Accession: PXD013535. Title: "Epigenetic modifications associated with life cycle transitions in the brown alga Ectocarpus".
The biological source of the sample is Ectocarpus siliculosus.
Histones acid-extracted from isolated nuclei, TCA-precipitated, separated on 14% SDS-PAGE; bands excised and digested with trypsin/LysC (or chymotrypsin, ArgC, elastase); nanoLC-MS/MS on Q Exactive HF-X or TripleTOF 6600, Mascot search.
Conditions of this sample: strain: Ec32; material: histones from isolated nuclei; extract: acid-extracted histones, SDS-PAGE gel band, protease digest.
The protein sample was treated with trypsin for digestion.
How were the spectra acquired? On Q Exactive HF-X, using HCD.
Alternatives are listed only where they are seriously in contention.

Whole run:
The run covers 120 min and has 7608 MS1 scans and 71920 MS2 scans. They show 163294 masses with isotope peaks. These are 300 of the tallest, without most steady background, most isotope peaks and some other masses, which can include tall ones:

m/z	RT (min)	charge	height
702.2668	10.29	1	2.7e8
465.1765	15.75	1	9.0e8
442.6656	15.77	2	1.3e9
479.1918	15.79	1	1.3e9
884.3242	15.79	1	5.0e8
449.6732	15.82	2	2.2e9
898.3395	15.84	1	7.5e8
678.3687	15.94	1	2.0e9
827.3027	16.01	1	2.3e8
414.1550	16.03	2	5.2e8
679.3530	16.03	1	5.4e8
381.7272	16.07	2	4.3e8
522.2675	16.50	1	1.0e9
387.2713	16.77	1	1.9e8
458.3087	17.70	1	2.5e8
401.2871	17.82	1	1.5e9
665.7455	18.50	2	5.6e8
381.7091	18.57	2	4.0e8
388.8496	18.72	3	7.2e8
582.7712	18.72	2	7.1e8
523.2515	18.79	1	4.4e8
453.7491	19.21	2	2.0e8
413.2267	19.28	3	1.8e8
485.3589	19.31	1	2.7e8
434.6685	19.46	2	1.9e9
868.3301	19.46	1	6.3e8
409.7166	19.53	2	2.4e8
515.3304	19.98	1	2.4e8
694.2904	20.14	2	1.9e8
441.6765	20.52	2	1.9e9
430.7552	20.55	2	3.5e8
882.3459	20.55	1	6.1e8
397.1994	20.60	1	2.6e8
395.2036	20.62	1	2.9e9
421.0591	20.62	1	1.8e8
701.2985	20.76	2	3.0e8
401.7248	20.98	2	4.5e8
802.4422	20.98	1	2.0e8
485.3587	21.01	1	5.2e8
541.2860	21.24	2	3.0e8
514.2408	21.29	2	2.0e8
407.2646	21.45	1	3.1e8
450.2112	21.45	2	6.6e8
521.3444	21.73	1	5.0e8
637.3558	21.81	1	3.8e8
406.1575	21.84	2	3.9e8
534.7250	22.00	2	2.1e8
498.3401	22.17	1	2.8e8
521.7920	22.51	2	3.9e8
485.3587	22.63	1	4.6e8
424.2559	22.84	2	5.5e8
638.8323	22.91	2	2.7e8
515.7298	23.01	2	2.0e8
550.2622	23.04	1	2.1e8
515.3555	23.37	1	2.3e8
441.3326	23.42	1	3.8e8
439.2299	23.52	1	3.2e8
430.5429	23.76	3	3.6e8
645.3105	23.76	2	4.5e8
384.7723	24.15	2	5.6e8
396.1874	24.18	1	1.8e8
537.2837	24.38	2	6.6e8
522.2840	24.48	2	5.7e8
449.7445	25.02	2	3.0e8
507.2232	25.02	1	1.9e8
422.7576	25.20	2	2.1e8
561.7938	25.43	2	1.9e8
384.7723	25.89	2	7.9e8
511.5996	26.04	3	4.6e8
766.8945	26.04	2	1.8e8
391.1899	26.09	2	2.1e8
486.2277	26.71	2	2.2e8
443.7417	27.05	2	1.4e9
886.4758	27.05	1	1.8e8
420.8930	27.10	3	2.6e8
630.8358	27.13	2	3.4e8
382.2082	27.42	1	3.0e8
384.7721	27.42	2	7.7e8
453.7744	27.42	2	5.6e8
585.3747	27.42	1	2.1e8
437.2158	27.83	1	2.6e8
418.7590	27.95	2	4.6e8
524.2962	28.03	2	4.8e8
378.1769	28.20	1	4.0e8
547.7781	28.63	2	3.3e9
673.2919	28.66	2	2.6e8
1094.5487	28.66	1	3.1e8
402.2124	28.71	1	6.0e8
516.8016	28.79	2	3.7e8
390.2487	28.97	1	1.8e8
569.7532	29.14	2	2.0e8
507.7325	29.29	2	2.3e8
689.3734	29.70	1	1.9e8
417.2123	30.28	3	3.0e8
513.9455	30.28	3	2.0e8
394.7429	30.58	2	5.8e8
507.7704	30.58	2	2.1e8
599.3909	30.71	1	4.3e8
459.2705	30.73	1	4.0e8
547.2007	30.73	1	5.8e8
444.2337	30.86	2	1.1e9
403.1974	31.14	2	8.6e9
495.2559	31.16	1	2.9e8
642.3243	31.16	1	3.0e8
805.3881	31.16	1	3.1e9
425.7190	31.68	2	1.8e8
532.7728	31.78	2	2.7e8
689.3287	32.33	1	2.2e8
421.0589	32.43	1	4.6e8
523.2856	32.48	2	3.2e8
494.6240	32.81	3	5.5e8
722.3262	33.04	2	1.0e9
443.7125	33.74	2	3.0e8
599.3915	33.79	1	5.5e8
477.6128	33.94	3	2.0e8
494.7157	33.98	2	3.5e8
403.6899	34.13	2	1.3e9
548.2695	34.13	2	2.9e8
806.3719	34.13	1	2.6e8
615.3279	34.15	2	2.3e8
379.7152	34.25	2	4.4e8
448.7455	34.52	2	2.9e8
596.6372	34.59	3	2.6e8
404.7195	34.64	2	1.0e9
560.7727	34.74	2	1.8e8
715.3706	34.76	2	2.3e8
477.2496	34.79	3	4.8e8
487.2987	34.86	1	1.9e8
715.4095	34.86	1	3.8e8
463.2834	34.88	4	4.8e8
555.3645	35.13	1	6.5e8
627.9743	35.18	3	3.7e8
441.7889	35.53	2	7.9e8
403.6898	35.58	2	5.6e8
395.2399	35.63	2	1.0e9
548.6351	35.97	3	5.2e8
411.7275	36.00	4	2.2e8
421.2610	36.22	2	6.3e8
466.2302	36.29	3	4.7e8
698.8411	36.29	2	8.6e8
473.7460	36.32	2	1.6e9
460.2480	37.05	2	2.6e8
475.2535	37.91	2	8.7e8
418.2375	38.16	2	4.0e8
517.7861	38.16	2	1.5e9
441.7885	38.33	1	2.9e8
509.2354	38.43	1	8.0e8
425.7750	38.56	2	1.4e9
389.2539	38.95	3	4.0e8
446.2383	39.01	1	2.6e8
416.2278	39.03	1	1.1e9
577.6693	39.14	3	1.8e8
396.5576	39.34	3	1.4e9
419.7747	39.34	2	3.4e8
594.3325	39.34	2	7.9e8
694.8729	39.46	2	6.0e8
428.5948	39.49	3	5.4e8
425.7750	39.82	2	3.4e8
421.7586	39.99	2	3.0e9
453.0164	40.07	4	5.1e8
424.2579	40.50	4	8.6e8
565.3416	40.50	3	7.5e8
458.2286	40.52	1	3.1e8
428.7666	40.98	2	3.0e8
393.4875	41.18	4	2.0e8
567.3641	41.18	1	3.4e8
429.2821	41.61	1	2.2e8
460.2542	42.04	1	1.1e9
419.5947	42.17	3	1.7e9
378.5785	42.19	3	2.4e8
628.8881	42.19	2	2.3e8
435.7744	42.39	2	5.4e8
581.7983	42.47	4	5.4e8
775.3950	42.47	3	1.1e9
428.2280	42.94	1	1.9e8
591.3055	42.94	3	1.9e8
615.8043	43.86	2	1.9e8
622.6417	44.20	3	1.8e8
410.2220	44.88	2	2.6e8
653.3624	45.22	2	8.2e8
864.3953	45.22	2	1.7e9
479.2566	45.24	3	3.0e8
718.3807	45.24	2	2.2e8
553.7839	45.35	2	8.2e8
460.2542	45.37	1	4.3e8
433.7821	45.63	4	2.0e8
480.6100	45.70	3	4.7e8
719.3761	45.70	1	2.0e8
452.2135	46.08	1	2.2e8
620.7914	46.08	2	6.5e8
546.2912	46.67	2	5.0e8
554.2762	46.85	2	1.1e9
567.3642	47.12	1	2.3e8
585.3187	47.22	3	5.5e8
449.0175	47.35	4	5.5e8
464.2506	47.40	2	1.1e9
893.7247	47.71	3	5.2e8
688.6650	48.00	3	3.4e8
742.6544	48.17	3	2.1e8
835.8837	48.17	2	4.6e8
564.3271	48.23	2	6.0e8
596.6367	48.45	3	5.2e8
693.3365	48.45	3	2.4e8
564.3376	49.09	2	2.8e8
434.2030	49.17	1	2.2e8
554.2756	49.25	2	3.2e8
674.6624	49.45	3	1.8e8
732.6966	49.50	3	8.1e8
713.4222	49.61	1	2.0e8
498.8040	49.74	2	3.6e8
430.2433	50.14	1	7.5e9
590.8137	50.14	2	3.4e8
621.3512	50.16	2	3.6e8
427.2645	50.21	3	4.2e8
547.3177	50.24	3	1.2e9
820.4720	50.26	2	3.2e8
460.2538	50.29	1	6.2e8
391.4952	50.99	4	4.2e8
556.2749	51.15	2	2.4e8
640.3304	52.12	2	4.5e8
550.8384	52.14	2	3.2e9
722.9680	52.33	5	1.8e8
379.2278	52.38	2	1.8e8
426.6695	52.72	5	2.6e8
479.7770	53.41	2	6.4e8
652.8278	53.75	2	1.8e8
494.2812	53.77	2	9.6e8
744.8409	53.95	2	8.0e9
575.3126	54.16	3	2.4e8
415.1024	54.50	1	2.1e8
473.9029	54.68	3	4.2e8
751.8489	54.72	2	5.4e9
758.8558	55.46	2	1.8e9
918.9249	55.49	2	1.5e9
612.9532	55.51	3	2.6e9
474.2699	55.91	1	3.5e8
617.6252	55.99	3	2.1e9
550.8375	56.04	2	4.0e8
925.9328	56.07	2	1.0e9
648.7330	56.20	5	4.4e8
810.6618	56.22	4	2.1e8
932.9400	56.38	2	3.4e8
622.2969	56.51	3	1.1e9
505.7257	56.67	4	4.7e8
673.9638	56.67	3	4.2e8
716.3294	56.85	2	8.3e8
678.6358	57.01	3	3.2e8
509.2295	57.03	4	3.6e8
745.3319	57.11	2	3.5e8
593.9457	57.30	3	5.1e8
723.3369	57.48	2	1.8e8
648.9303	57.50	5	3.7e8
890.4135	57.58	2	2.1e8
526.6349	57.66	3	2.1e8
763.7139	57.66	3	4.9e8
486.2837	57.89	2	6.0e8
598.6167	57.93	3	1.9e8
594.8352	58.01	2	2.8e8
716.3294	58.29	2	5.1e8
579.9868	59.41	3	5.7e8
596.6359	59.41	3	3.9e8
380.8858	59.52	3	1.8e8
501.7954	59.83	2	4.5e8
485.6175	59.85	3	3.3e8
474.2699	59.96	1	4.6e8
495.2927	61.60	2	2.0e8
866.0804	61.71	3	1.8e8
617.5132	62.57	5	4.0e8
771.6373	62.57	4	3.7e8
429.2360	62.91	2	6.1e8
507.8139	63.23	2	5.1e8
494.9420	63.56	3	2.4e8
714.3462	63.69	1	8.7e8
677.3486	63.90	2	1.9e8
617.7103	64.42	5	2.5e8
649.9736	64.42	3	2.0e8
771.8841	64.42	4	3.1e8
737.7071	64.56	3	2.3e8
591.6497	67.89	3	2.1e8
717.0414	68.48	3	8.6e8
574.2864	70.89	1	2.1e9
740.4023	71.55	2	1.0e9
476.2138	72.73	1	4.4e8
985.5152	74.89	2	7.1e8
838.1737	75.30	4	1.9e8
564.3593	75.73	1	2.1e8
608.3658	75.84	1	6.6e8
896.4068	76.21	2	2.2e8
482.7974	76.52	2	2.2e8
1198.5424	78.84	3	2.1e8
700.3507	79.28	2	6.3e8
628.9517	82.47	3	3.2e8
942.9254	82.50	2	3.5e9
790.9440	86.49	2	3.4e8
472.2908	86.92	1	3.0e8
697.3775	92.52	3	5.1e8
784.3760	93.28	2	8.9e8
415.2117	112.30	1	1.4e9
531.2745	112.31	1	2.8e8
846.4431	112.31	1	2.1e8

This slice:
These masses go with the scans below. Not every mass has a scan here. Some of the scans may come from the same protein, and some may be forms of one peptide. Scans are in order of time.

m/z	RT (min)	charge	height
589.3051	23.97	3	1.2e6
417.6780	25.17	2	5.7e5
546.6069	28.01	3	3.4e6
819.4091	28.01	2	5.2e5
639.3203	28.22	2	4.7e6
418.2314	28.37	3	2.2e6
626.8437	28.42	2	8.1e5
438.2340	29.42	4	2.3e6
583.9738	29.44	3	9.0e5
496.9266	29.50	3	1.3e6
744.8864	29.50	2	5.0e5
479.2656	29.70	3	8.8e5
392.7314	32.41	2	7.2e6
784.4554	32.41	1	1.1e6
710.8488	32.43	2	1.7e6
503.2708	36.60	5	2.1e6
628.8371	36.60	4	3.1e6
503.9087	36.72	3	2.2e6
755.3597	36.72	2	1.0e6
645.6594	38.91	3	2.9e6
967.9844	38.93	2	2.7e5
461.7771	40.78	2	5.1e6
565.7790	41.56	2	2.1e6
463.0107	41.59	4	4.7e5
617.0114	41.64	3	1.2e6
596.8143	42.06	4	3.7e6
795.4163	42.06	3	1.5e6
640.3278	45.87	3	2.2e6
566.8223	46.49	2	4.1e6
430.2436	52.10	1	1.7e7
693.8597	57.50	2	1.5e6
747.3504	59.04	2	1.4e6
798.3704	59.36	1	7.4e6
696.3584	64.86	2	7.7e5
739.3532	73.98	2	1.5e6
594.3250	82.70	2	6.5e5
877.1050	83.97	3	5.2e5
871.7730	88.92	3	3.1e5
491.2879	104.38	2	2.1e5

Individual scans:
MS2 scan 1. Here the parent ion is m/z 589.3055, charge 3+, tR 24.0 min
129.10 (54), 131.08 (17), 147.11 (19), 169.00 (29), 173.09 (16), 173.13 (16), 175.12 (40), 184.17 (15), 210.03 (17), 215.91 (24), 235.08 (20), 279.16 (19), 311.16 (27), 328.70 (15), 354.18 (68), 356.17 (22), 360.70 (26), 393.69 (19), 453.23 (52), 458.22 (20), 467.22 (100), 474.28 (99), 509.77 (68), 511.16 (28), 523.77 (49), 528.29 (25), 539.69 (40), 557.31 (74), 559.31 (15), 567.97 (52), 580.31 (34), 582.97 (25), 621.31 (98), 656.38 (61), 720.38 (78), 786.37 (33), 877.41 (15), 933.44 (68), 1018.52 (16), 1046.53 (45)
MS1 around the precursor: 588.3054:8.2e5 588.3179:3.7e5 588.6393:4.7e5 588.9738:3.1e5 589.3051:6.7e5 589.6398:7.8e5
Peptide call: KRQDEEFIVM(ox)GGGRK (confidence 99%)
Interpreted peaks:
mz,ion
129.10,y(1)-H2O
147.11,y(1)
279.16,y(6)-CH4SO 2+
311.16,y(6) 2+
328.70,y(7)-CH4SO 2+
360.70,y(7) 2+
393.69,b(6) 2+
458.22,b(7)-H2O 2+
467.22,b(7) 2+
474.28,y(5)
523.77,b(8) 2+
528.29,b(4)
557.31,y(6)-CH4SO
567.97,prec-CH4SO 3+
621.31,y(6)
656.38,y(7)-CH4SO
720.38,y(7)
786.37,b(6)
933.44,b(7)
1046.53,b(8)

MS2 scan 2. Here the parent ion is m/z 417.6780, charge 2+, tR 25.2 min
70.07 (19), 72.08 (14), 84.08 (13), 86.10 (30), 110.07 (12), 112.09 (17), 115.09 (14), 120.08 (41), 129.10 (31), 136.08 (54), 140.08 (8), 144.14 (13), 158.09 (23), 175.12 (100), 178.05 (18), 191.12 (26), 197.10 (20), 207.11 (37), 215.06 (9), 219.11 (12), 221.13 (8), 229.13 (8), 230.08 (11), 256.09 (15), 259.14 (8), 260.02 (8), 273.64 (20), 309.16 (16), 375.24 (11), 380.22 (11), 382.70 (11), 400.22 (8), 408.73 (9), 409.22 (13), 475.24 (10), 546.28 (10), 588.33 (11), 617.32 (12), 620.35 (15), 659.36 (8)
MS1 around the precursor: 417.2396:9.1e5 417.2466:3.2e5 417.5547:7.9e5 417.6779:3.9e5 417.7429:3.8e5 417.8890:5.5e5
Peptide call: no confident match

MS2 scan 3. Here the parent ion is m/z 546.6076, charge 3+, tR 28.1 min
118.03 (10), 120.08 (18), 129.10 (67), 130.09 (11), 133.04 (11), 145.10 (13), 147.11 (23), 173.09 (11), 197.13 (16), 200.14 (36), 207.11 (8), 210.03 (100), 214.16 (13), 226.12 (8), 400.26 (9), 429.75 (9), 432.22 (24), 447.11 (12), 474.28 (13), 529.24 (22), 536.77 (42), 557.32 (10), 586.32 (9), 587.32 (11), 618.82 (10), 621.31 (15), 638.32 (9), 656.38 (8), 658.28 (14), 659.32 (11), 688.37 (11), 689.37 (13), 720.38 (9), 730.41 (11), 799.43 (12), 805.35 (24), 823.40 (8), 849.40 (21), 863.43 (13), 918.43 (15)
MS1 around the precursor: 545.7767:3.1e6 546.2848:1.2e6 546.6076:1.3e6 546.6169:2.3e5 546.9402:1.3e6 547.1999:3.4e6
Compared with scan 1, the neutral mass is about 128.09 Da lighter. The peaks in common include scan 1's y(1), y(5), y(6) and y(7). Moved by the same mass: scan 1's b(6) to 658.28 (b(5) here), b(7) to 805.35 (b(6) here), b(8) to 918.43 (b(7) here).
Peptide call: RQDEEFIVM(ox)GGGRK (confidence 99%)
Interpreted peaks:
mz,ion
120.08,imm. F
129.10,y(1)-H2O
130.09,y(1)-NH3
147.11,y(1)
474.28,y(5)
529.24,b(4)
557.32,y(6)-CH4SO
621.31,y(6)
656.38,y(7)-CH4SO
658.28,b(5)
720.38,y(7)
805.35,b(6)
918.43,b(7)

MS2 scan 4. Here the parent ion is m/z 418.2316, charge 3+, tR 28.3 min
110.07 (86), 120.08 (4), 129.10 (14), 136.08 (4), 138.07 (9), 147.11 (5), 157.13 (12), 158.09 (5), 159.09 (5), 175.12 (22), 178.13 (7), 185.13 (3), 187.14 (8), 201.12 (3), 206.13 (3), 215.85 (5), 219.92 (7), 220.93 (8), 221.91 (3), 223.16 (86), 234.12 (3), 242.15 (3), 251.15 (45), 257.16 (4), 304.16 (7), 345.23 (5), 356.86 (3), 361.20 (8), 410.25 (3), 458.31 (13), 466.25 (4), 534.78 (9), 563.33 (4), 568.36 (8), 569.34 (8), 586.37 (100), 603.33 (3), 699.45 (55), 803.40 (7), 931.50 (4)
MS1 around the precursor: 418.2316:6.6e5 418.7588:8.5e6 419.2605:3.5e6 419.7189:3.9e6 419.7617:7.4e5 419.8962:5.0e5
Peptide call: ALHKAEWLER (confidence 99%)
Interpreted peaks:
mz,ion
110.07,imm. H
157.13,a(2)
158.09,y(1)-NH3
159.09,imm. W
175.12,y(1)
185.13,b(2)
304.16,y(2)
356.86,y(8) 3+
466.25,y(7) 2+
534.78,y(8) 2+
603.33,y(4)
803.40,y(6)
931.50,y(7)
Probably mixed in: HIQLAVR [z=2] - b(2) 251.15, y(3) 345.23, y(4) 458.31, b(5) 563.33, y(5) 586.37, y(6) 699.45

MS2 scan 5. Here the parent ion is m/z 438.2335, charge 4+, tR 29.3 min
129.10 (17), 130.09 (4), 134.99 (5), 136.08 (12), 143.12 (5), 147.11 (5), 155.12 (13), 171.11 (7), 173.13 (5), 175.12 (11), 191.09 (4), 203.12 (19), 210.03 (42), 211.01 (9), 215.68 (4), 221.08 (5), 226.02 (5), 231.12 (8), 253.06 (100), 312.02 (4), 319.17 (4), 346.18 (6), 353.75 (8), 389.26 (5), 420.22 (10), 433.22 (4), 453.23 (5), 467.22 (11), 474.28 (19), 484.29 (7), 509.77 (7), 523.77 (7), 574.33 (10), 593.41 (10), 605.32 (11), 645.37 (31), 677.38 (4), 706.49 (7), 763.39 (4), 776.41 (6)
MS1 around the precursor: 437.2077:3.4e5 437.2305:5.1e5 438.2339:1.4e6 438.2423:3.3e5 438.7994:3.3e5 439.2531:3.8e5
Compared with scan 1, this peptide measures about 15.99 Da lighter. Recurring here: that scan's b(7) 2+, b(8) 2+, y(1) and y(5). Moved by the same mass: that scan's y(6) to 605.32.
Peptide call: KRQDEEFIVMGGGRK (confidence 90%)
Interpreted peaks:
mz,ion
129.10,y(1)-H2O
130.09,y(1)-NH3
147.11,y(1)
467.22,b(7) 2+
474.28,y(5)
523.77,b(8) 2+
605.32,y(6)

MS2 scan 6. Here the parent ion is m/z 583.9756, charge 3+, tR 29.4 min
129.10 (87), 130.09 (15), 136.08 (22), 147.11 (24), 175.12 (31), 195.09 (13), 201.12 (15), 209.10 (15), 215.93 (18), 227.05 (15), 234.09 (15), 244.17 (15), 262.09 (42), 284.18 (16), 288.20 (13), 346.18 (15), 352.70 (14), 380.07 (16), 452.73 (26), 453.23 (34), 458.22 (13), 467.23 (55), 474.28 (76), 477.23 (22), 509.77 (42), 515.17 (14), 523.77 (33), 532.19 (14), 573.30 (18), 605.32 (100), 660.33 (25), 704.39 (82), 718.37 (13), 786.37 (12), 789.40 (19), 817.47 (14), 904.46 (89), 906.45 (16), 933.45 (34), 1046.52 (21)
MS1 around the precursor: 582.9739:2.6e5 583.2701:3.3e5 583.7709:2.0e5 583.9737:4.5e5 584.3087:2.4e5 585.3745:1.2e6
The same neutral mass as scan 5, in a different charge state and at about the same time. Shared peaks include that scan's b(7) 2+, b(8) 2+, y(1), y(5) and y(6).
Peptide call: KRQDEEFIVMGGGRK (confidence 90%)
Interpreted peaks:
mz,ion
129.10,y(1)-H2O
130.09,y(1)-NH3
147.11,y(1)
352.70,y(7) 2+
458.22,b(7)-H2O 2+
467.23,b(7) 2+
474.28,y(5)
523.77,b(8) 2+
573.30,b(9) 2+
605.32,y(6)
660.33,y(12)-H2O 2+
704.39,y(7)
786.37,b(6)
817.47,y(8)
933.45,b(7)
1046.52,b(8)

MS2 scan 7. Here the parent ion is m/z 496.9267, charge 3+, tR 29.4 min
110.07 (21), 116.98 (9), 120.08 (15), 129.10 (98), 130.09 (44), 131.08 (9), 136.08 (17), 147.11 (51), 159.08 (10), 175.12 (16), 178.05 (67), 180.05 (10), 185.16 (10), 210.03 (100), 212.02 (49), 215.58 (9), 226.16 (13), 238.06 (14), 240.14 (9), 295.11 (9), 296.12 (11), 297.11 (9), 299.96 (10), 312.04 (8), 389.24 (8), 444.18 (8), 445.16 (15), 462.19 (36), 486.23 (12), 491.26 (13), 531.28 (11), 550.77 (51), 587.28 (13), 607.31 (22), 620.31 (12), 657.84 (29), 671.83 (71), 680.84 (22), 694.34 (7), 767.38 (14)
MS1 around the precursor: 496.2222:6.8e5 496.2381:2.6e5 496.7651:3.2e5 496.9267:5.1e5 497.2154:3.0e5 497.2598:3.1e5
Peptide call: RAEETIERDLEK (confidence 90%)
Interpreted peaks:
mz,ion
129.10,y(1)-H2O
130.09,y(1)-NH3
147.11,y(1)
389.24,y(3)
486.23,b(4)
491.26,prec-NH3 3+
550.77,b(9) 2+
587.28,b(5)
607.31,b(10) 2+
657.84,y(11)-H2O 2+
671.83,b(11) 2+

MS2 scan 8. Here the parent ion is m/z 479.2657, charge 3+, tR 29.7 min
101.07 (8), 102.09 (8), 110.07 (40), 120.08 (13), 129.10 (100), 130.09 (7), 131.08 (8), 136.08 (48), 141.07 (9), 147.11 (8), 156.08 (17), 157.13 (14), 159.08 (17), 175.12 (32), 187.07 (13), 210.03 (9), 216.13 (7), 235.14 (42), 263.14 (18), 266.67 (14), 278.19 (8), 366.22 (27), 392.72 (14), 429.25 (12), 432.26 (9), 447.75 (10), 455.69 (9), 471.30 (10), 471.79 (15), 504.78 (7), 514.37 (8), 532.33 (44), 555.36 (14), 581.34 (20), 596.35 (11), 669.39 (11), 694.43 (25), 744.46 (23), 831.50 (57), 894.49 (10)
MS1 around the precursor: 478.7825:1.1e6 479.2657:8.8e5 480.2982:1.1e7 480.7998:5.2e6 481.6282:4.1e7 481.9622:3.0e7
Peptide call: GELKNPQHPFLR (confidence 99%)
Interpreted peaks:
mz,ion
101.07,imm. Q
110.07,imm. H
120.08,imm. F
159.08,a(2)
175.12,y(1)
187.07,b(2)
263.14,b(5)-NH3 2+
266.67,y(4) 2+
447.75,y(7) 2+
504.78,y(8) 2+
532.33,y(4)
669.39,y(5)
894.49,y(7)

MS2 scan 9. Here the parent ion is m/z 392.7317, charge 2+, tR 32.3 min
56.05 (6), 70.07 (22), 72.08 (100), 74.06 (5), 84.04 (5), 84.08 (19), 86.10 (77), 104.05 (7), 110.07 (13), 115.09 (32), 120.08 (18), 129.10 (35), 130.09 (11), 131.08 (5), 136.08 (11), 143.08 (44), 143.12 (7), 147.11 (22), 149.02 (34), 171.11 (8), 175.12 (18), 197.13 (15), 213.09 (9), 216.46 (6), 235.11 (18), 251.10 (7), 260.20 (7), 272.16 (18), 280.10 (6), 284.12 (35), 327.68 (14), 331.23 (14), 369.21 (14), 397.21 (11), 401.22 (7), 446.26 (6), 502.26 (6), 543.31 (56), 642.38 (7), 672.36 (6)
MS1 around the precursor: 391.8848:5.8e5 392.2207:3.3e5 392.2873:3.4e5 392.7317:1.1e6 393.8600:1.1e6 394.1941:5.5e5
Peptide call: AAVPDAIK (confidence 99%)
Interpreted peaks:
mz,ion
70.07,imm. P
72.08,imm. V
84.08,imm. K-NH3
86.10,imm. L/I
115.09,a(2)
129.10,y(1)-H2O
130.09,y(1)-NH3
143.08,b(2)
143.12,int(AV-CO)
147.11,y(1)
171.11,int(AV)
197.13,int(VP)
213.09,int(PD)
260.20,y(2)
272.16,y(5) 2+
284.12,int(PDA)
331.23,y(3)
397.21,int(PDAI)
446.26,y(4)
543.31,y(5)
642.38,y(6)

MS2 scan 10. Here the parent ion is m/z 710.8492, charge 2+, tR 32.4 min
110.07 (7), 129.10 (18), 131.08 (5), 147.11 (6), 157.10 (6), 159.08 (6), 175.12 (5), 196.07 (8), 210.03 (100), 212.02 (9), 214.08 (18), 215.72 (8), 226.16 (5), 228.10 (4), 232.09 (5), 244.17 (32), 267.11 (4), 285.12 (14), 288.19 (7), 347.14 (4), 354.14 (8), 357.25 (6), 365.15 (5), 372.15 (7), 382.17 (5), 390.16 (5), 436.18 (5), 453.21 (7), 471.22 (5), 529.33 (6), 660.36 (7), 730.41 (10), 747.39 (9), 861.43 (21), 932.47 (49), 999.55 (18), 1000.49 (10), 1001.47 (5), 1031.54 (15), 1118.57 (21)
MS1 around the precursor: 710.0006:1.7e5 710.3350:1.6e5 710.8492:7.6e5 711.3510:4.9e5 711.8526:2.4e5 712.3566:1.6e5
Peptide call: GSSASVANSSSELPK (confidence 99%)
Interpreted peaks:
mz,ion
129.10,y(1)-H2O
131.08,int(SA-CO)
147.11,y(1)
159.08,int(SA)
214.08,b(3)-H2O
226.16,y(2)-H2O
232.09,b(3)
244.17,y(2)
285.12,b(4)-H2O
357.25,y(3)
372.15,b(5)-H2O
390.16,b(5)
471.22,b(6)-H2O
660.36,y(6)
747.39,y(7)
861.43,y(8)
932.47,y(9)
1031.54,y(10)
1118.57,y(11)

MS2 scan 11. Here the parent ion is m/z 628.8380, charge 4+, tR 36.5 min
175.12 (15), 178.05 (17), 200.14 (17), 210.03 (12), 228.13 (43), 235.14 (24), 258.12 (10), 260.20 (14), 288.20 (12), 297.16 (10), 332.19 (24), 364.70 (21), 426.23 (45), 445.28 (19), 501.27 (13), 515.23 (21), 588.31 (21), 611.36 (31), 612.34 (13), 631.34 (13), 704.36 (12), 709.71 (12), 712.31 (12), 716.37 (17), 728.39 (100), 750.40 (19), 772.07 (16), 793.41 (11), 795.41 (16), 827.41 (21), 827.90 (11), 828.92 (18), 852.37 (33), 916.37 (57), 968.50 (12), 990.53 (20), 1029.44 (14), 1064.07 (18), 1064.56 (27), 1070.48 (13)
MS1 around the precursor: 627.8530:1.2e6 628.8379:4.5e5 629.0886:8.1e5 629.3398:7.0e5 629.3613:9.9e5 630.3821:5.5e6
Peptide call: KAWFAEQPRPTATTAKPAQVGEK (confidence 90%)
Interpreted peaks:
mz,ion
200.14,b(2)
297.16,int(PAQ)
364.70,y(7) 2+
631.34,y(6)
709.71,y(20) 3+
728.39,y(7)
793.41,b(14) 2+
795.41,y(22) 3+
828.92,b(15) 2+
968.50,b(18)-NH3 2+
990.53,y(19) 2+
1064.07,y(20) 2+
1064.56,y(20) 2+ M+1

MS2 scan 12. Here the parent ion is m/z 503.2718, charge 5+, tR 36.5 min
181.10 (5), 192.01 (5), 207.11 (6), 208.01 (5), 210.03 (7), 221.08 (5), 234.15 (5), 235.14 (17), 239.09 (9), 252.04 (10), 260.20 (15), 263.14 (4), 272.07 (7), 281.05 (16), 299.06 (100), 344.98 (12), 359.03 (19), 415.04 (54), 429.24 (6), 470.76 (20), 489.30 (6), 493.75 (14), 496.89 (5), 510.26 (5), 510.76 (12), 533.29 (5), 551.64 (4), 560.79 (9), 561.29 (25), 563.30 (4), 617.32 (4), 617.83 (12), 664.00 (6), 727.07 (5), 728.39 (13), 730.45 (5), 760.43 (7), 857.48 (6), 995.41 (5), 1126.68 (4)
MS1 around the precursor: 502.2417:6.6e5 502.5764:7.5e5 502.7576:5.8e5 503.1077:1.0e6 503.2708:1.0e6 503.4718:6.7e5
Peptide call: KAWFAEQPRPTATTAKPAQVGEK (confidence 60%)
Interpreted peaks:
mz,ion
533.29,b(4)
728.39,y(7)

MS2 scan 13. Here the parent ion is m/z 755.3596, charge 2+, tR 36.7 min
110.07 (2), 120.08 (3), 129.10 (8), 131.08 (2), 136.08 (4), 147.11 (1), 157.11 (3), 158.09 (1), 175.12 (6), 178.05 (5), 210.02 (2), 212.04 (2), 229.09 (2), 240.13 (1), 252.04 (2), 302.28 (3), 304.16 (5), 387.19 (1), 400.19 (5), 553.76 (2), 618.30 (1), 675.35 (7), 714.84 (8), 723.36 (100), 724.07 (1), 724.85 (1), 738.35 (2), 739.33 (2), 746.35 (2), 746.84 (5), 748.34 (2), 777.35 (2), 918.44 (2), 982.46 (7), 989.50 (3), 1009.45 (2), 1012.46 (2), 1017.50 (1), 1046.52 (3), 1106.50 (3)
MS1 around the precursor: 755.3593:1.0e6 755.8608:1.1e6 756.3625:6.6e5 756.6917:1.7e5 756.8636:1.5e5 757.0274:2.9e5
Peptide call: RQDEEFIVM(ox)GGGR (confidence 90%)
Interpreted peaks:
mz,ion
120.08,imm. F
157.11,y(1)-H2O
158.09,y(1)-NH3
175.12,y(1)
400.19,b(3)
723.36,prec-CH4SO 2+
746.35,prec-H2O 2+
746.84,prec-NH3 2+
918.44,b(7)
1017.50,b(8)
1046.52,y(10)-CH4SO

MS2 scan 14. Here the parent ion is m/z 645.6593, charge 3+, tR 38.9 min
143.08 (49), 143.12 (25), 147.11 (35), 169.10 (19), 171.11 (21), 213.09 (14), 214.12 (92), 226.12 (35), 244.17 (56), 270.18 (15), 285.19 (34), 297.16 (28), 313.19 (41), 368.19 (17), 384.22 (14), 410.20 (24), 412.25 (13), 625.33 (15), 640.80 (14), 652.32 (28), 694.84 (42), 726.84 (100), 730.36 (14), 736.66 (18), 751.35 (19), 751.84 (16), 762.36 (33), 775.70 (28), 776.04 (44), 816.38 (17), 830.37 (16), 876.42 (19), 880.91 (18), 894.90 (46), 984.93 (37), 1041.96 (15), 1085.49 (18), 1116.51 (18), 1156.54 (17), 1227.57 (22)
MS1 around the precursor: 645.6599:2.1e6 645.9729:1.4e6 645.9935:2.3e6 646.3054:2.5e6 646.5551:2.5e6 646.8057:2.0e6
Peptide call: AAAVVAPQAATNDEFKGM(ox)K (confidence 99%)
Interpreted peaks:
mz,ion
143.08,b(2)
147.11,y(1)
214.12,b(3)
270.18,int(AVV)
285.19,a(4)
297.16,int(APQ)
313.19,b(4)
368.19,int(APQA)
412.25,b(5)
694.84,y(13)-CH4SO 2+
726.84,y(13) 2+
730.36,y(14)-CH4SO 2+
762.36,y(14) 2+
1085.49,y(9)
1156.54,y(10)
1227.57,y(11)

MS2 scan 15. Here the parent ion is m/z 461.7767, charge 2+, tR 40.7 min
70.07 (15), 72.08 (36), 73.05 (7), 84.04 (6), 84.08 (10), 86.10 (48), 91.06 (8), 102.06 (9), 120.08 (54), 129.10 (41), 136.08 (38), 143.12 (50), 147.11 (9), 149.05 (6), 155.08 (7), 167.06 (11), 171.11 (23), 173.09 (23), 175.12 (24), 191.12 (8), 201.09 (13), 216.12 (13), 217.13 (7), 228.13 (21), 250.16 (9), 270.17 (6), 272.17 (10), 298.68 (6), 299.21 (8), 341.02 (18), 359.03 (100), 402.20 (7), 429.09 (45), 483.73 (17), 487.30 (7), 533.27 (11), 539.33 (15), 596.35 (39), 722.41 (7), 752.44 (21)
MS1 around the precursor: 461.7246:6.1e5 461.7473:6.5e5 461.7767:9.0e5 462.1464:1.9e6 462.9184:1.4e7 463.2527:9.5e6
Peptide call: AVGVGPGIPR (confidence 99%)
Interpreted peaks:
mz,ion
70.07,imm. P
72.08,imm. V
86.10,imm. L/I
143.12,a(2)
171.11,b(2)
175.12,y(1)
228.13,b(3)
270.17,y(5) 2+
272.17,y(2)
298.68,y(6) 2+
539.33,y(5)
596.35,y(6)
752.44,y(8)

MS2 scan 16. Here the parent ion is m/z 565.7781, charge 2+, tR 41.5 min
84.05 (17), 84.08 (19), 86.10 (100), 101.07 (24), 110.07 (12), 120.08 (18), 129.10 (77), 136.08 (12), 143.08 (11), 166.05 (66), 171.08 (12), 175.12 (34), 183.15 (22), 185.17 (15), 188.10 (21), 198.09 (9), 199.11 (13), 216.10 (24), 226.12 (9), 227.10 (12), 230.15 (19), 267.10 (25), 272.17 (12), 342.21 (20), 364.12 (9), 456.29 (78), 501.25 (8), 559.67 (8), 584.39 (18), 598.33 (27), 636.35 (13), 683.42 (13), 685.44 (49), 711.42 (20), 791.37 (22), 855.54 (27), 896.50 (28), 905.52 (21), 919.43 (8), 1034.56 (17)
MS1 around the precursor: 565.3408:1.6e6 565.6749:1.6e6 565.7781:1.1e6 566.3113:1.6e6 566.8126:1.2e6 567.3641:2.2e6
Peptide call: NTIVHAIDTM(ox) (confidence 60%)
Interpreted peaks:
mz,ion
86.10,imm. L/I
110.07,imm. H
166.05,y(1)
188.10,a(2)
198.09,b(2)-H2O
216.10,b(2)
267.10,y(2)
364.12,y(3)-H2O
636.35,b(6)

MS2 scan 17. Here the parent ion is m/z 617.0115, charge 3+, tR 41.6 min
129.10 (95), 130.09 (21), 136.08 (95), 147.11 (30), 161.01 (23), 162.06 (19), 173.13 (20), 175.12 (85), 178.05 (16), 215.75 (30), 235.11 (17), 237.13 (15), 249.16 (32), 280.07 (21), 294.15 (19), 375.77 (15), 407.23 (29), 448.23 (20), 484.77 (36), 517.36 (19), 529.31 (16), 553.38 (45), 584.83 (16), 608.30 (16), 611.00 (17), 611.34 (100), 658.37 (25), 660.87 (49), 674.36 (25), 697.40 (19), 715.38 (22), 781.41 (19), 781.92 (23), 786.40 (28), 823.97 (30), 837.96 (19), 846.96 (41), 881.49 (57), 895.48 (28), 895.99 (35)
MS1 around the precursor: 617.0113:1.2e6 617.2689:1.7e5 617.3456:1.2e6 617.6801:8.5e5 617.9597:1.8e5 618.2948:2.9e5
Peptide call: RGSFPLGPRPSPAPGSLR (confidence 99%)
Interpreted peaks:
mz,ion
175.12,y(1)
235.11,int(SF)
448.23,b(4)
484.77,b(9) 2+
529.31,y(5)
611.00,prec-H2O 3+
611.34,prec-NH3 3+
658.37,b(6)
660.87,b(13) 2+
697.40,y(7)
715.38,b(7)
781.41,b(16) 2+
781.92,b(16) 2+ M+1
837.96,b(17) 2+
846.96,y(17) 2+
881.49,y(9)

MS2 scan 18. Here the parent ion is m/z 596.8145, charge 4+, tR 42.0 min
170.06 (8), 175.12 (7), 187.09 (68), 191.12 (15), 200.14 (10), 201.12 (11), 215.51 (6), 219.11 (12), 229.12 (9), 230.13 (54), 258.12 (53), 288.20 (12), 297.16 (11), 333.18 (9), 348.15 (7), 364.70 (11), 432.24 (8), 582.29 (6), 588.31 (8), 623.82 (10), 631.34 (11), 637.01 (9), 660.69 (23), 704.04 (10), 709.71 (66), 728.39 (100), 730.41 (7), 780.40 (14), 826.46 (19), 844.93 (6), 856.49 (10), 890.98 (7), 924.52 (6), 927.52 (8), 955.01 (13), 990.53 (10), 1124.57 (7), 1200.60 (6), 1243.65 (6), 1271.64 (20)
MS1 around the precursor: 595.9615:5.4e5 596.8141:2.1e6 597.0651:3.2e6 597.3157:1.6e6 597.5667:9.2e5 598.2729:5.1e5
Relative to scan 11, the neutral mass is about 128.09 Da lighter. Shared peaks include that scan's y(6), y(7), y(7) 2+, y(19) 2+ and y(20) 3+.
Peptide call: AWFAEQPRPTATTAKPAQVGEK (confidence 90%)
Interpreted peaks:
mz,ion
191.12,int(FA-CO)
200.14,int(AK)
219.11,int(FA)
230.13,a(2)
258.12,b(2)
297.16,int(PAQ)
333.18,y(3)
348.15,int(FAE)
364.70,y(7) 2+
432.24,y(4)
582.29,int(PAQVGE)
631.34,y(6)
637.01,y(18) 3+
660.69,y(19) 3+
709.71,y(20) 3+
728.39,y(7)
826.46,y(16) 2+
856.49,y(8)
927.52,y(9)
955.01,y(18) 2+
990.53,y(19) 2+

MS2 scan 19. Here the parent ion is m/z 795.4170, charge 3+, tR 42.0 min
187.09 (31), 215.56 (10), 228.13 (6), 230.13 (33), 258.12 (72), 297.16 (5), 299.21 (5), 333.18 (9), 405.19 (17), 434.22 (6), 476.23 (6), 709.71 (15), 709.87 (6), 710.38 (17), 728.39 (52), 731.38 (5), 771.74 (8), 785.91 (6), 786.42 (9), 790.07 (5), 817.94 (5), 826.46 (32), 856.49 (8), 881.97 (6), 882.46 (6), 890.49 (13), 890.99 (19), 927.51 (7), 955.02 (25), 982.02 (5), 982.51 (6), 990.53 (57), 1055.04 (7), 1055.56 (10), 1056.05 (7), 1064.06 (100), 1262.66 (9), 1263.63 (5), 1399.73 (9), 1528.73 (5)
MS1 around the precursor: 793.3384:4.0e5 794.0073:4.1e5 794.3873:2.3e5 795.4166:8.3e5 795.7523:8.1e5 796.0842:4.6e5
The same neutral mass as scan 18, at another charge and at about the same time. Recurring here: that scan's y(3), y(7), y(8), y(9), y(16) 2+, y(18) 2+, y(19) 2+ and y(20) 3+.
Peptide call: AWFAEQPRPTATTAKPAQVGEK (confidence 90%)
Interpreted peaks:
mz,ion
228.13,int(QV)
230.13,a(2)
258.12,b(2)
297.16,int(PAQ)
333.18,y(3)
405.19,b(3)
476.23,b(4)
709.71,y(20) 3+
710.38,y(7)-H2O
728.39,y(7)
771.74,y(21) 3+
817.94,y(16)-NH3 2+
826.46,y(16) 2+
856.49,y(8)
881.97,y(17)-NH3 2+
890.49,y(17) 2+
890.99,y(17) 2+ M+1
927.51,y(9)
955.02,y(18) 2+
982.02,y(19)-NH3 2+
990.53,y(19) 2+
1055.04,b(20) 2+
1055.56,y(20)-NH3 2+
1064.06,y(20) 2+
1528.73,b(14)

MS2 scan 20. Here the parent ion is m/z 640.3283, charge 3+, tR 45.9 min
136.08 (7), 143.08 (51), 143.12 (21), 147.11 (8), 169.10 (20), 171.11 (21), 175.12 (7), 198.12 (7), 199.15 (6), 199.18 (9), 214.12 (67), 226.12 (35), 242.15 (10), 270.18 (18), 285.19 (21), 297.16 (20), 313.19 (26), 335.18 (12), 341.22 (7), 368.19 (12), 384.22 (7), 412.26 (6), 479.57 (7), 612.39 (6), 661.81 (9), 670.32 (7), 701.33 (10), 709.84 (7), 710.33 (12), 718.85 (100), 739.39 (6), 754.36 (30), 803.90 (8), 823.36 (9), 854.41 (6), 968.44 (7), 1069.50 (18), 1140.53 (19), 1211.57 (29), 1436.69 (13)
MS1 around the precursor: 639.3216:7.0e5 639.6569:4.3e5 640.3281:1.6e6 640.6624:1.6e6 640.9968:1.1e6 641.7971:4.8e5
Relative to scan 14, this peptide measures about 15.99 Da lighter. Recurring here: scan 14's b(2), b(3), b(4), b(5) and y(1). Shifted by that mass, divided by the ion's charge: scan 14's y(9) to 1069.50, y(10) to 1140.53, y(11) to 1211.57, y(13) 2+ to 718.85, y(14) 2+ to 754.36.
Peptide call: AAAVVAPQAATNDEFKGMK (confidence 99%)
Interpreted peaks:
mz,ion
143.08,b(2)
143.12,int(AV-CO)
147.11,y(1)
169.10,int(AP)
171.11,int(AV)
198.12,int(PQ-CO)
199.15,int(VV)
214.12,b(3)
226.12,int(PQ)
242.15,int(AAV)
270.18,int(AVV)
285.19,a(4)
297.16,int(APQ)
313.19,b(4)
335.18,y(3)
341.22,int(AAVV)
368.19,int(APQA)
412.26,b(5)
661.81,y(12)-NH3 2+
670.32,y(12) 2+
709.84,y(13)-H2O 2+
710.33,y(13)-NH3 2+
718.85,y(13) 2+
739.39,y(6)
754.36,y(14) 2+
803.90,y(15) 2+
854.41,y(7)
968.44,y(8)
1069.50,y(9)
1140.53,y(10)
1211.57,y(11)
1436.69,y(13)

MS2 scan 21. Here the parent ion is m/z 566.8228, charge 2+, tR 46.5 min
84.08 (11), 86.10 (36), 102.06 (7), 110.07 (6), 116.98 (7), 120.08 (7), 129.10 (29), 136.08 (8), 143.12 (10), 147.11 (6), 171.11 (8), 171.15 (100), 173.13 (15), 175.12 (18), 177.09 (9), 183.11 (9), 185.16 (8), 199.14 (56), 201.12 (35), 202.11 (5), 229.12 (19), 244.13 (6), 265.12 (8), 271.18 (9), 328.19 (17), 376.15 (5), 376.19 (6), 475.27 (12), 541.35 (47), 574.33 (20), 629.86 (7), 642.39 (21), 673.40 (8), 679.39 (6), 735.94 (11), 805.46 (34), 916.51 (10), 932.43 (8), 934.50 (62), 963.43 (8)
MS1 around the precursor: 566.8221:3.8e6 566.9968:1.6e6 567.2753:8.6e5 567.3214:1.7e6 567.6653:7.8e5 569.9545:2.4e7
Peptide call: VVEYTPVAVR (confidence 99%)
Interpreted peaks:
mz,ion
102.06,imm. E
136.08,imm. Y
143.12,int(VA-CO)
171.11,int(VA)
171.15,a(2)
175.12,y(1)
199.14,b(2)
201.12,int(VE-CO)
229.12,int(VE)
265.12,int(YT)
271.18,y(5) 2+
328.19,b(3)
541.35,y(5)
642.39,y(6)
805.46,y(7)
934.50,y(8)

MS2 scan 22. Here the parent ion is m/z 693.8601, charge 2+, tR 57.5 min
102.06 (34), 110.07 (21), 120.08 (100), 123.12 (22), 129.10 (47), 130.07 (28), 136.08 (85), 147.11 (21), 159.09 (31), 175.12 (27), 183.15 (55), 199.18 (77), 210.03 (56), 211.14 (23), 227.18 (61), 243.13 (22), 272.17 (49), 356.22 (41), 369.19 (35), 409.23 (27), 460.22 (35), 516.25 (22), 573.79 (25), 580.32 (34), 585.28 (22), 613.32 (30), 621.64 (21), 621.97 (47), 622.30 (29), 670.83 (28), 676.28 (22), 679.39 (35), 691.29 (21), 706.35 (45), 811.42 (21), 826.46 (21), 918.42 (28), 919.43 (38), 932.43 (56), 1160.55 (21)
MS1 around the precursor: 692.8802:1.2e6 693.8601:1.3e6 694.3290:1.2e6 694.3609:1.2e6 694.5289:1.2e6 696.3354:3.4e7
Peptide call: LLEVLQDDGAEGK (confidence 90%)
Interpreted peaks:
mz,ion
102.06,imm. E
129.10,y(1)-H2O
147.11,y(1)
199.18,a(2)
227.18,b(2)
356.22,b(3)
516.25,y(10) 2+
691.29,y(7)
932.43,y(9)
1160.55,y(11)

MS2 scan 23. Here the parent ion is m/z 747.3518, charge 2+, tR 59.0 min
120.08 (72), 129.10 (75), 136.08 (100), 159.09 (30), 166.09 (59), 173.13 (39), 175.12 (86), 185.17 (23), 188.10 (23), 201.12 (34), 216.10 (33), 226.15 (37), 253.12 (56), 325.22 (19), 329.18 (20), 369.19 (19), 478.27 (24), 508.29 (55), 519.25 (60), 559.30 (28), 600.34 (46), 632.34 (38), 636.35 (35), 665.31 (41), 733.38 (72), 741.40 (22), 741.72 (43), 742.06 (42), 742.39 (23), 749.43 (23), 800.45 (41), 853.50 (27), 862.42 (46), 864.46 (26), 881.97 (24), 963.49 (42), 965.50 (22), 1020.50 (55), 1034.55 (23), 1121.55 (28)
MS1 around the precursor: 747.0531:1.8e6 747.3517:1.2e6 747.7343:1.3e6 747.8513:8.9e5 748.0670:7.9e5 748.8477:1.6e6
Peptide call: NTIVHAIDTM(ox)ESF (confidence 99%)
Interpreted peaks:
mz,ion
120.08,imm. F
166.09,y(1)
188.10,a(2)
216.10,b(2)
253.12,y(2)
329.18,b(3)
636.35,b(6)
749.43,b(7)
864.46,b(8)
965.50,b(9)

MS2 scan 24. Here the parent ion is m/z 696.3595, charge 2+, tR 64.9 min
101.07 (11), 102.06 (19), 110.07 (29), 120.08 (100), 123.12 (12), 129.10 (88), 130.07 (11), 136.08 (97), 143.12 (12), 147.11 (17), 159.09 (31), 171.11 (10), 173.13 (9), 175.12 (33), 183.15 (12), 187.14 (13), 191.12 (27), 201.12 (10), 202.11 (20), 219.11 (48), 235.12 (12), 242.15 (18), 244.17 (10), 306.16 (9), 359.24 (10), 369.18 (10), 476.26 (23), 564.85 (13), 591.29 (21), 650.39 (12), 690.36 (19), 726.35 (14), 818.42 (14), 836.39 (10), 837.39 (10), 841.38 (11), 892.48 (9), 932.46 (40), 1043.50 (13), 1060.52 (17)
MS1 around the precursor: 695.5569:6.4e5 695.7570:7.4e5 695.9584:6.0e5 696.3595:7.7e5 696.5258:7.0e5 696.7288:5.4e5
Peptide call: AFLQNQVDGLMR (confidence 99%)
Interpreted peaks:
mz,ion
101.07,imm. Q
120.08,imm. F
143.12,int(GL-CO)
171.11,int(GL)
175.12,y(1)
191.12,a(2)
219.11,b(2)
242.15,int(LQ)
306.16,y(2)
476.26,y(4)
591.29,y(5)
690.36,y(6)
818.42,y(7)
932.46,y(8)
1043.50,y(9)-NH3
1060.52,y(9)

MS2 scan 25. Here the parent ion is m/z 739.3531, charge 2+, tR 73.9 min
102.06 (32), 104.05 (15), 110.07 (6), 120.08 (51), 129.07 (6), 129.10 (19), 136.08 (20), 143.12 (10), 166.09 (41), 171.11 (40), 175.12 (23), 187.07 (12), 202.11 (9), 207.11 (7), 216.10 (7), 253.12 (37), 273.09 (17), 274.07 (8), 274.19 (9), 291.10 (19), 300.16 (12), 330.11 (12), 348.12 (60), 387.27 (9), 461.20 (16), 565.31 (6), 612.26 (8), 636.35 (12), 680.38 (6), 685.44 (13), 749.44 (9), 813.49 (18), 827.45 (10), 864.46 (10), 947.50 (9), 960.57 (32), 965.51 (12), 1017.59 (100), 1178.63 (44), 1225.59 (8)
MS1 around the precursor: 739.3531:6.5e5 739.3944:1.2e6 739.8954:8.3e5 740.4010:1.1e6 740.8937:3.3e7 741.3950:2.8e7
Against scan 23, the neutral mass is about 16.00 Da lighter. The peaks in common include scan 23's b(2), b(6), b(7), b(8), b(9), y(1) and y(2).
Peptide call: NTIVHAIDTMESF (confidence 99%)
Interpreted peaks:
mz,ion
102.06,imm. E
104.05,imm. M
110.07,imm. H
120.08,imm. F
166.09,y(1)
216.10,b(2)
253.12,y(2)
300.16,int(AID)
565.31,b(5)
636.35,b(6)
749.44,b(7)
864.46,b(8)
947.50,b(9)-H2O
965.51,b(9)
1225.59,b(11)

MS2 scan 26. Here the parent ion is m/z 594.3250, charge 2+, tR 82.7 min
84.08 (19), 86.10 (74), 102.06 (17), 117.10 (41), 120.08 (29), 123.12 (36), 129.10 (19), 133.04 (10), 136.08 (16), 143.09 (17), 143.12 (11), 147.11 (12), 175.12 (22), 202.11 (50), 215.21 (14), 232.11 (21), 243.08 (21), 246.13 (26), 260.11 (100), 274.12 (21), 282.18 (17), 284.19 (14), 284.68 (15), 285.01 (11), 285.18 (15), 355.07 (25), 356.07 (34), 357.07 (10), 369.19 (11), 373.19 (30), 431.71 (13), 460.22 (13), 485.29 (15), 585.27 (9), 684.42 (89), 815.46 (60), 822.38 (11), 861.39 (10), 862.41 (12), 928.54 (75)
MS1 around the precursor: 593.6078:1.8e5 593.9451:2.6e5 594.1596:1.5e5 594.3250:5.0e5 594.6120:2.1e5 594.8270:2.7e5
Peptide call: VC(cam)IMPLWLR (confidence 99%)
Interpreted peaks:
mz,ion
86.10,imm. L/I
133.04,imm. C(cam)
175.12,y(1)
232.11,a(2)
246.13,int(C(cam)I-CO)
260.11,b(2)
274.12,int(C(cam)I)
373.19,b(3)
684.42,y(5)
815.46,y(6)
928.54,y(7)

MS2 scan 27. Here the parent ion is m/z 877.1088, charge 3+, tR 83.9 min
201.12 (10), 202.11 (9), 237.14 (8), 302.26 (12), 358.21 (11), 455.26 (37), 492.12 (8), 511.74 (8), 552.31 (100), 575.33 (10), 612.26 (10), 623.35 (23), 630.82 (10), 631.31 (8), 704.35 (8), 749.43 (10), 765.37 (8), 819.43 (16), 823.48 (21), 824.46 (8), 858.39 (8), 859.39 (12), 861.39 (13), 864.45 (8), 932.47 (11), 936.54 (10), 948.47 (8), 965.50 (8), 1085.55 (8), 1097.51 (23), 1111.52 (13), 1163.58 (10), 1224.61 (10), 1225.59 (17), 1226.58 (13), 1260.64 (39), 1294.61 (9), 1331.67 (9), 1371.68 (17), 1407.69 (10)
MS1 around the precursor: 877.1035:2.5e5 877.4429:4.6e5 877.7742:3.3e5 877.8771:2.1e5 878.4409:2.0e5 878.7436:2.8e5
Against scan 23, the neutral mass is about 1135.62 Da heavier. Recurring here: scan 23's b(7), b(8) and b(9).
Peptide call: NTIVHAIDTMESFSM(ox)LSIAPPPNK (confidence 90%)
Interpreted peaks:
mz,ion
201.12,int(LS)
237.14,int(VH)
358.21,y(3)
455.26,y(4)
552.31,y(5)
623.35,y(6)
749.43,b(7)
823.48,y(8)
864.45,b(8)
936.54,y(9)
948.47,b(9)-NH3
965.50,b(9)
1225.59,b(11)
1294.61,b(12)-H2O

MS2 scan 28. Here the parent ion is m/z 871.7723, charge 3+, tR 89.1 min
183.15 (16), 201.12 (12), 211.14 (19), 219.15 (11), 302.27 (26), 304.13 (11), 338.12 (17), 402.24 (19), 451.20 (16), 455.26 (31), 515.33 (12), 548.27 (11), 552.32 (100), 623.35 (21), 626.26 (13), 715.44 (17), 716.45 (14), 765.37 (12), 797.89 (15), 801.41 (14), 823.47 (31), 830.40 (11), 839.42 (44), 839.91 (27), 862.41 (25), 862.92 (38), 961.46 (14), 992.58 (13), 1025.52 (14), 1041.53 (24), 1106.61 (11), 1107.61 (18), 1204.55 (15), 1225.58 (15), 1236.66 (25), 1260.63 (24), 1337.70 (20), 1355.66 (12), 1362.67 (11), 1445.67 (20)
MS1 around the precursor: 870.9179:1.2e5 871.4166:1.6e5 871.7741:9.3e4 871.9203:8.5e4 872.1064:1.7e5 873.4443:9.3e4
Against scan 27, this peptide measures about 16.01 Da lighter. Recurring here: that scan's b(11), y(4), y(5), y(6) and y(8).
Peptide call: NTIVHAIDTMESFSMLSIAPPPNK (confidence 60%)
Interpreted peaks:
mz,ion
455.26,y(4)
552.32,y(5)
623.35,y(6)
823.47,y(8)
1225.58,b(11)

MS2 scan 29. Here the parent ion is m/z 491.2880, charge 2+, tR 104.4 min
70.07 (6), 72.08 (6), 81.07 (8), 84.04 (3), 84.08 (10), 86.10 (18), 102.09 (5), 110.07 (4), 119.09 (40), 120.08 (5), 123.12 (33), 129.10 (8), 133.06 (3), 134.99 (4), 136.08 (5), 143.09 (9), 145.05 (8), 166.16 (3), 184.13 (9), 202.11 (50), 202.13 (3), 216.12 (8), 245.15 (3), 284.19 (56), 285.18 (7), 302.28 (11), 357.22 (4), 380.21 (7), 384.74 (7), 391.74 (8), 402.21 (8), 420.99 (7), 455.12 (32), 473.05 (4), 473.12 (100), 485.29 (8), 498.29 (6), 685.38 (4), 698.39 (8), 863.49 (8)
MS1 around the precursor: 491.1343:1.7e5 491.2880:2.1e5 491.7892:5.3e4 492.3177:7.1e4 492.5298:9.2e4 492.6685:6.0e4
Peptide call: none found

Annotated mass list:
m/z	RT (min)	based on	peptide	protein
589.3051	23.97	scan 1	KRQDEEFIVM(ox)GGGRK	Uncharacterized protein (D8LQP1)
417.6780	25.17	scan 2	no label	-
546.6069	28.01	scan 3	RQDEEFIVM(ox)GGGRK	Uncharacterized protein (D8LQP1)
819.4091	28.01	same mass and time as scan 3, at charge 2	RQDEEFIVM(ox)GGGRK	Uncharacterized protein (D8LQP1)
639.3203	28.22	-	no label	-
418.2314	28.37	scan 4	ALHKAEWLER	Uncharacterized protein (D8LQP1)
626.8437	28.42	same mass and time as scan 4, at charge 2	ALHKAEWLER	Uncharacterized protein (D8LQP1)
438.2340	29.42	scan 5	KRQDEEFIVMGGGRK	Uncharacterized protein (D8LQP1)
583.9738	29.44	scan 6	KRQDEEFIVMGGGRK	Uncharacterized protein (D8LQP1)
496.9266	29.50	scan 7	RAEETIERDLEK	Helicase ATP-binding domain-containing protein (D7FZQ4)
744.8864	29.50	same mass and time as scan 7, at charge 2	RAEETIERDLEK	Helicase ATP-binding domain-containing protein (D7FZQ4)
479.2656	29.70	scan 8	GELKNPQHPFLR	Helicase ATP-binding domain-containing protein (D7FZQ4)
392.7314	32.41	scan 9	AAVPDAIK	Uncharacterized protein (D8LQP1)
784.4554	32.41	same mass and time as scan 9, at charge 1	AAVPDAIK	Uncharacterized protein (D8LQP1)
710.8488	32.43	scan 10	GSSASVANSSSELPK	Similar to Uncharacterized protein conserved in bacteria with a cystatin-like fold (D7FUF9)
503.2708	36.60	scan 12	KAWFAEQPRPTATTAKPAQVGEK (uncertain)	Uncharacterized protein (D8LQP1), if the peptide is right
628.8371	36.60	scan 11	KAWFAEQPRPTATTAKPAQVGEK	Uncharacterized protein (D8LQP1)
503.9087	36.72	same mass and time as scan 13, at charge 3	RQDEEFIVM(ox)GGGR	Uncharacterized protein (D8LQP1)
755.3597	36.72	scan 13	RQDEEFIVM(ox)GGGR	Uncharacterized protein (D8LQP1)
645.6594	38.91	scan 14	AAAVVAPQAATNDEFKGM(ox)K	Uncharacterized protein (D8LQP1)
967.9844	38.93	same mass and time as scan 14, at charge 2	AAAVVAPQAATNDEFKGM(ox)K	Uncharacterized protein (D8LQP1)
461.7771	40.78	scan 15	AVGVGPGIPR	Similar to Uncharacterized protein conserved in bacteria with a cystatin-like fold (D7FUF9)
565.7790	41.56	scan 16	NTIVHAIDTM(ox) (uncertain)	Uncharacterized protein (D8LQP1), if the peptide is right
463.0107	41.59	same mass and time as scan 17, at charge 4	RGSFPLGPRPSPAPGSLR	Similar to Uncharacterized protein conserved in bacteria with a cystatin-like fold (D7FUF9)
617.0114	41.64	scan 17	RGSFPLGPRPSPAPGSLR	Similar to Uncharacterized protein conserved in bacteria with a cystatin-like fold (D7FUF9)
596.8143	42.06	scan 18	AWFAEQPRPTATTAKPAQVGEK	Uncharacterized protein (D8LQP1)
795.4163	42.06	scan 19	AWFAEQPRPTATTAKPAQVGEK	Uncharacterized protein (D8LQP1)
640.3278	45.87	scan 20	AAAVVAPQAATNDEFKGMK	Uncharacterized protein (D8LQP1)
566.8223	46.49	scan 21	VVEYTPVAVR	Similar to Uncharacterized protein conserved in bacteria with a cystatin-like fold (D7FUF9)
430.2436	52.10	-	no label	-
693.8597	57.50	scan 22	LLEVLQDDGAEGK	Similar to Uncharacterized protein conserved in bacteria with a cystatin-like fold (D7FUF9)
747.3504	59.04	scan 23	NTIVHAIDTM(ox)ESF	Uncharacterized protein (D8LQP1)
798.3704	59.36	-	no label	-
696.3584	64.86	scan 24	AFLQNQVDGLMR	Similar to Uncharacterized protein conserved in bacteria with a cystatin-like fold (D7FUF9)
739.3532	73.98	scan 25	NTIVHAIDTMESF	Uncharacterized protein (D8LQP1)
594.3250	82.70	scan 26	VC(cam)IMPLWLR	Helicase ATP-binding domain-containing protein (D7FZQ4)
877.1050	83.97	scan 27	NTIVHAIDTMESFSM(ox)LSIAPPPNK	Uncharacterized protein (D8LQP1)
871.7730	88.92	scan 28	NTIVHAIDTMESFSMLSIAPPPNK (uncertain)	Uncharacterized protein (D8LQP1), if the peptide is right
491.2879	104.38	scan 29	no label	-

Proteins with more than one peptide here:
- Scans 1, 3, 4, 5, 6, 9, 11, 13, 14, 18, 19, 20, 23, 25 and 27: 10 peptides of Uncharacterized protein (Esi_0006_0221, D8LQP1). These scans cover residues 262-271, 320-338, 343-357, 375-406 and 412-434 of its 617 residues. Scans 12, 16 and 28 may belong here too.
- Scans 7, 8 and 26: 3 peptides of Helicase ATP-binding domain-containing protein (Esi_0381_0009, D7FZQ4). These scans cover residues 54-62, 135-146 and 764-775 of its 1231 residues.
- Scans 10, 15, 17, 21, 22 and 24: 6 peptides of Similar to Uncharacterized protein conserved in bacteria with a cystatin-like fold (Esi_0027_0133, D7FUF9). These scans cover residues 40-52, 66-77, 106-120, 142-159, 238-247 and 311-320 of its 651 residues.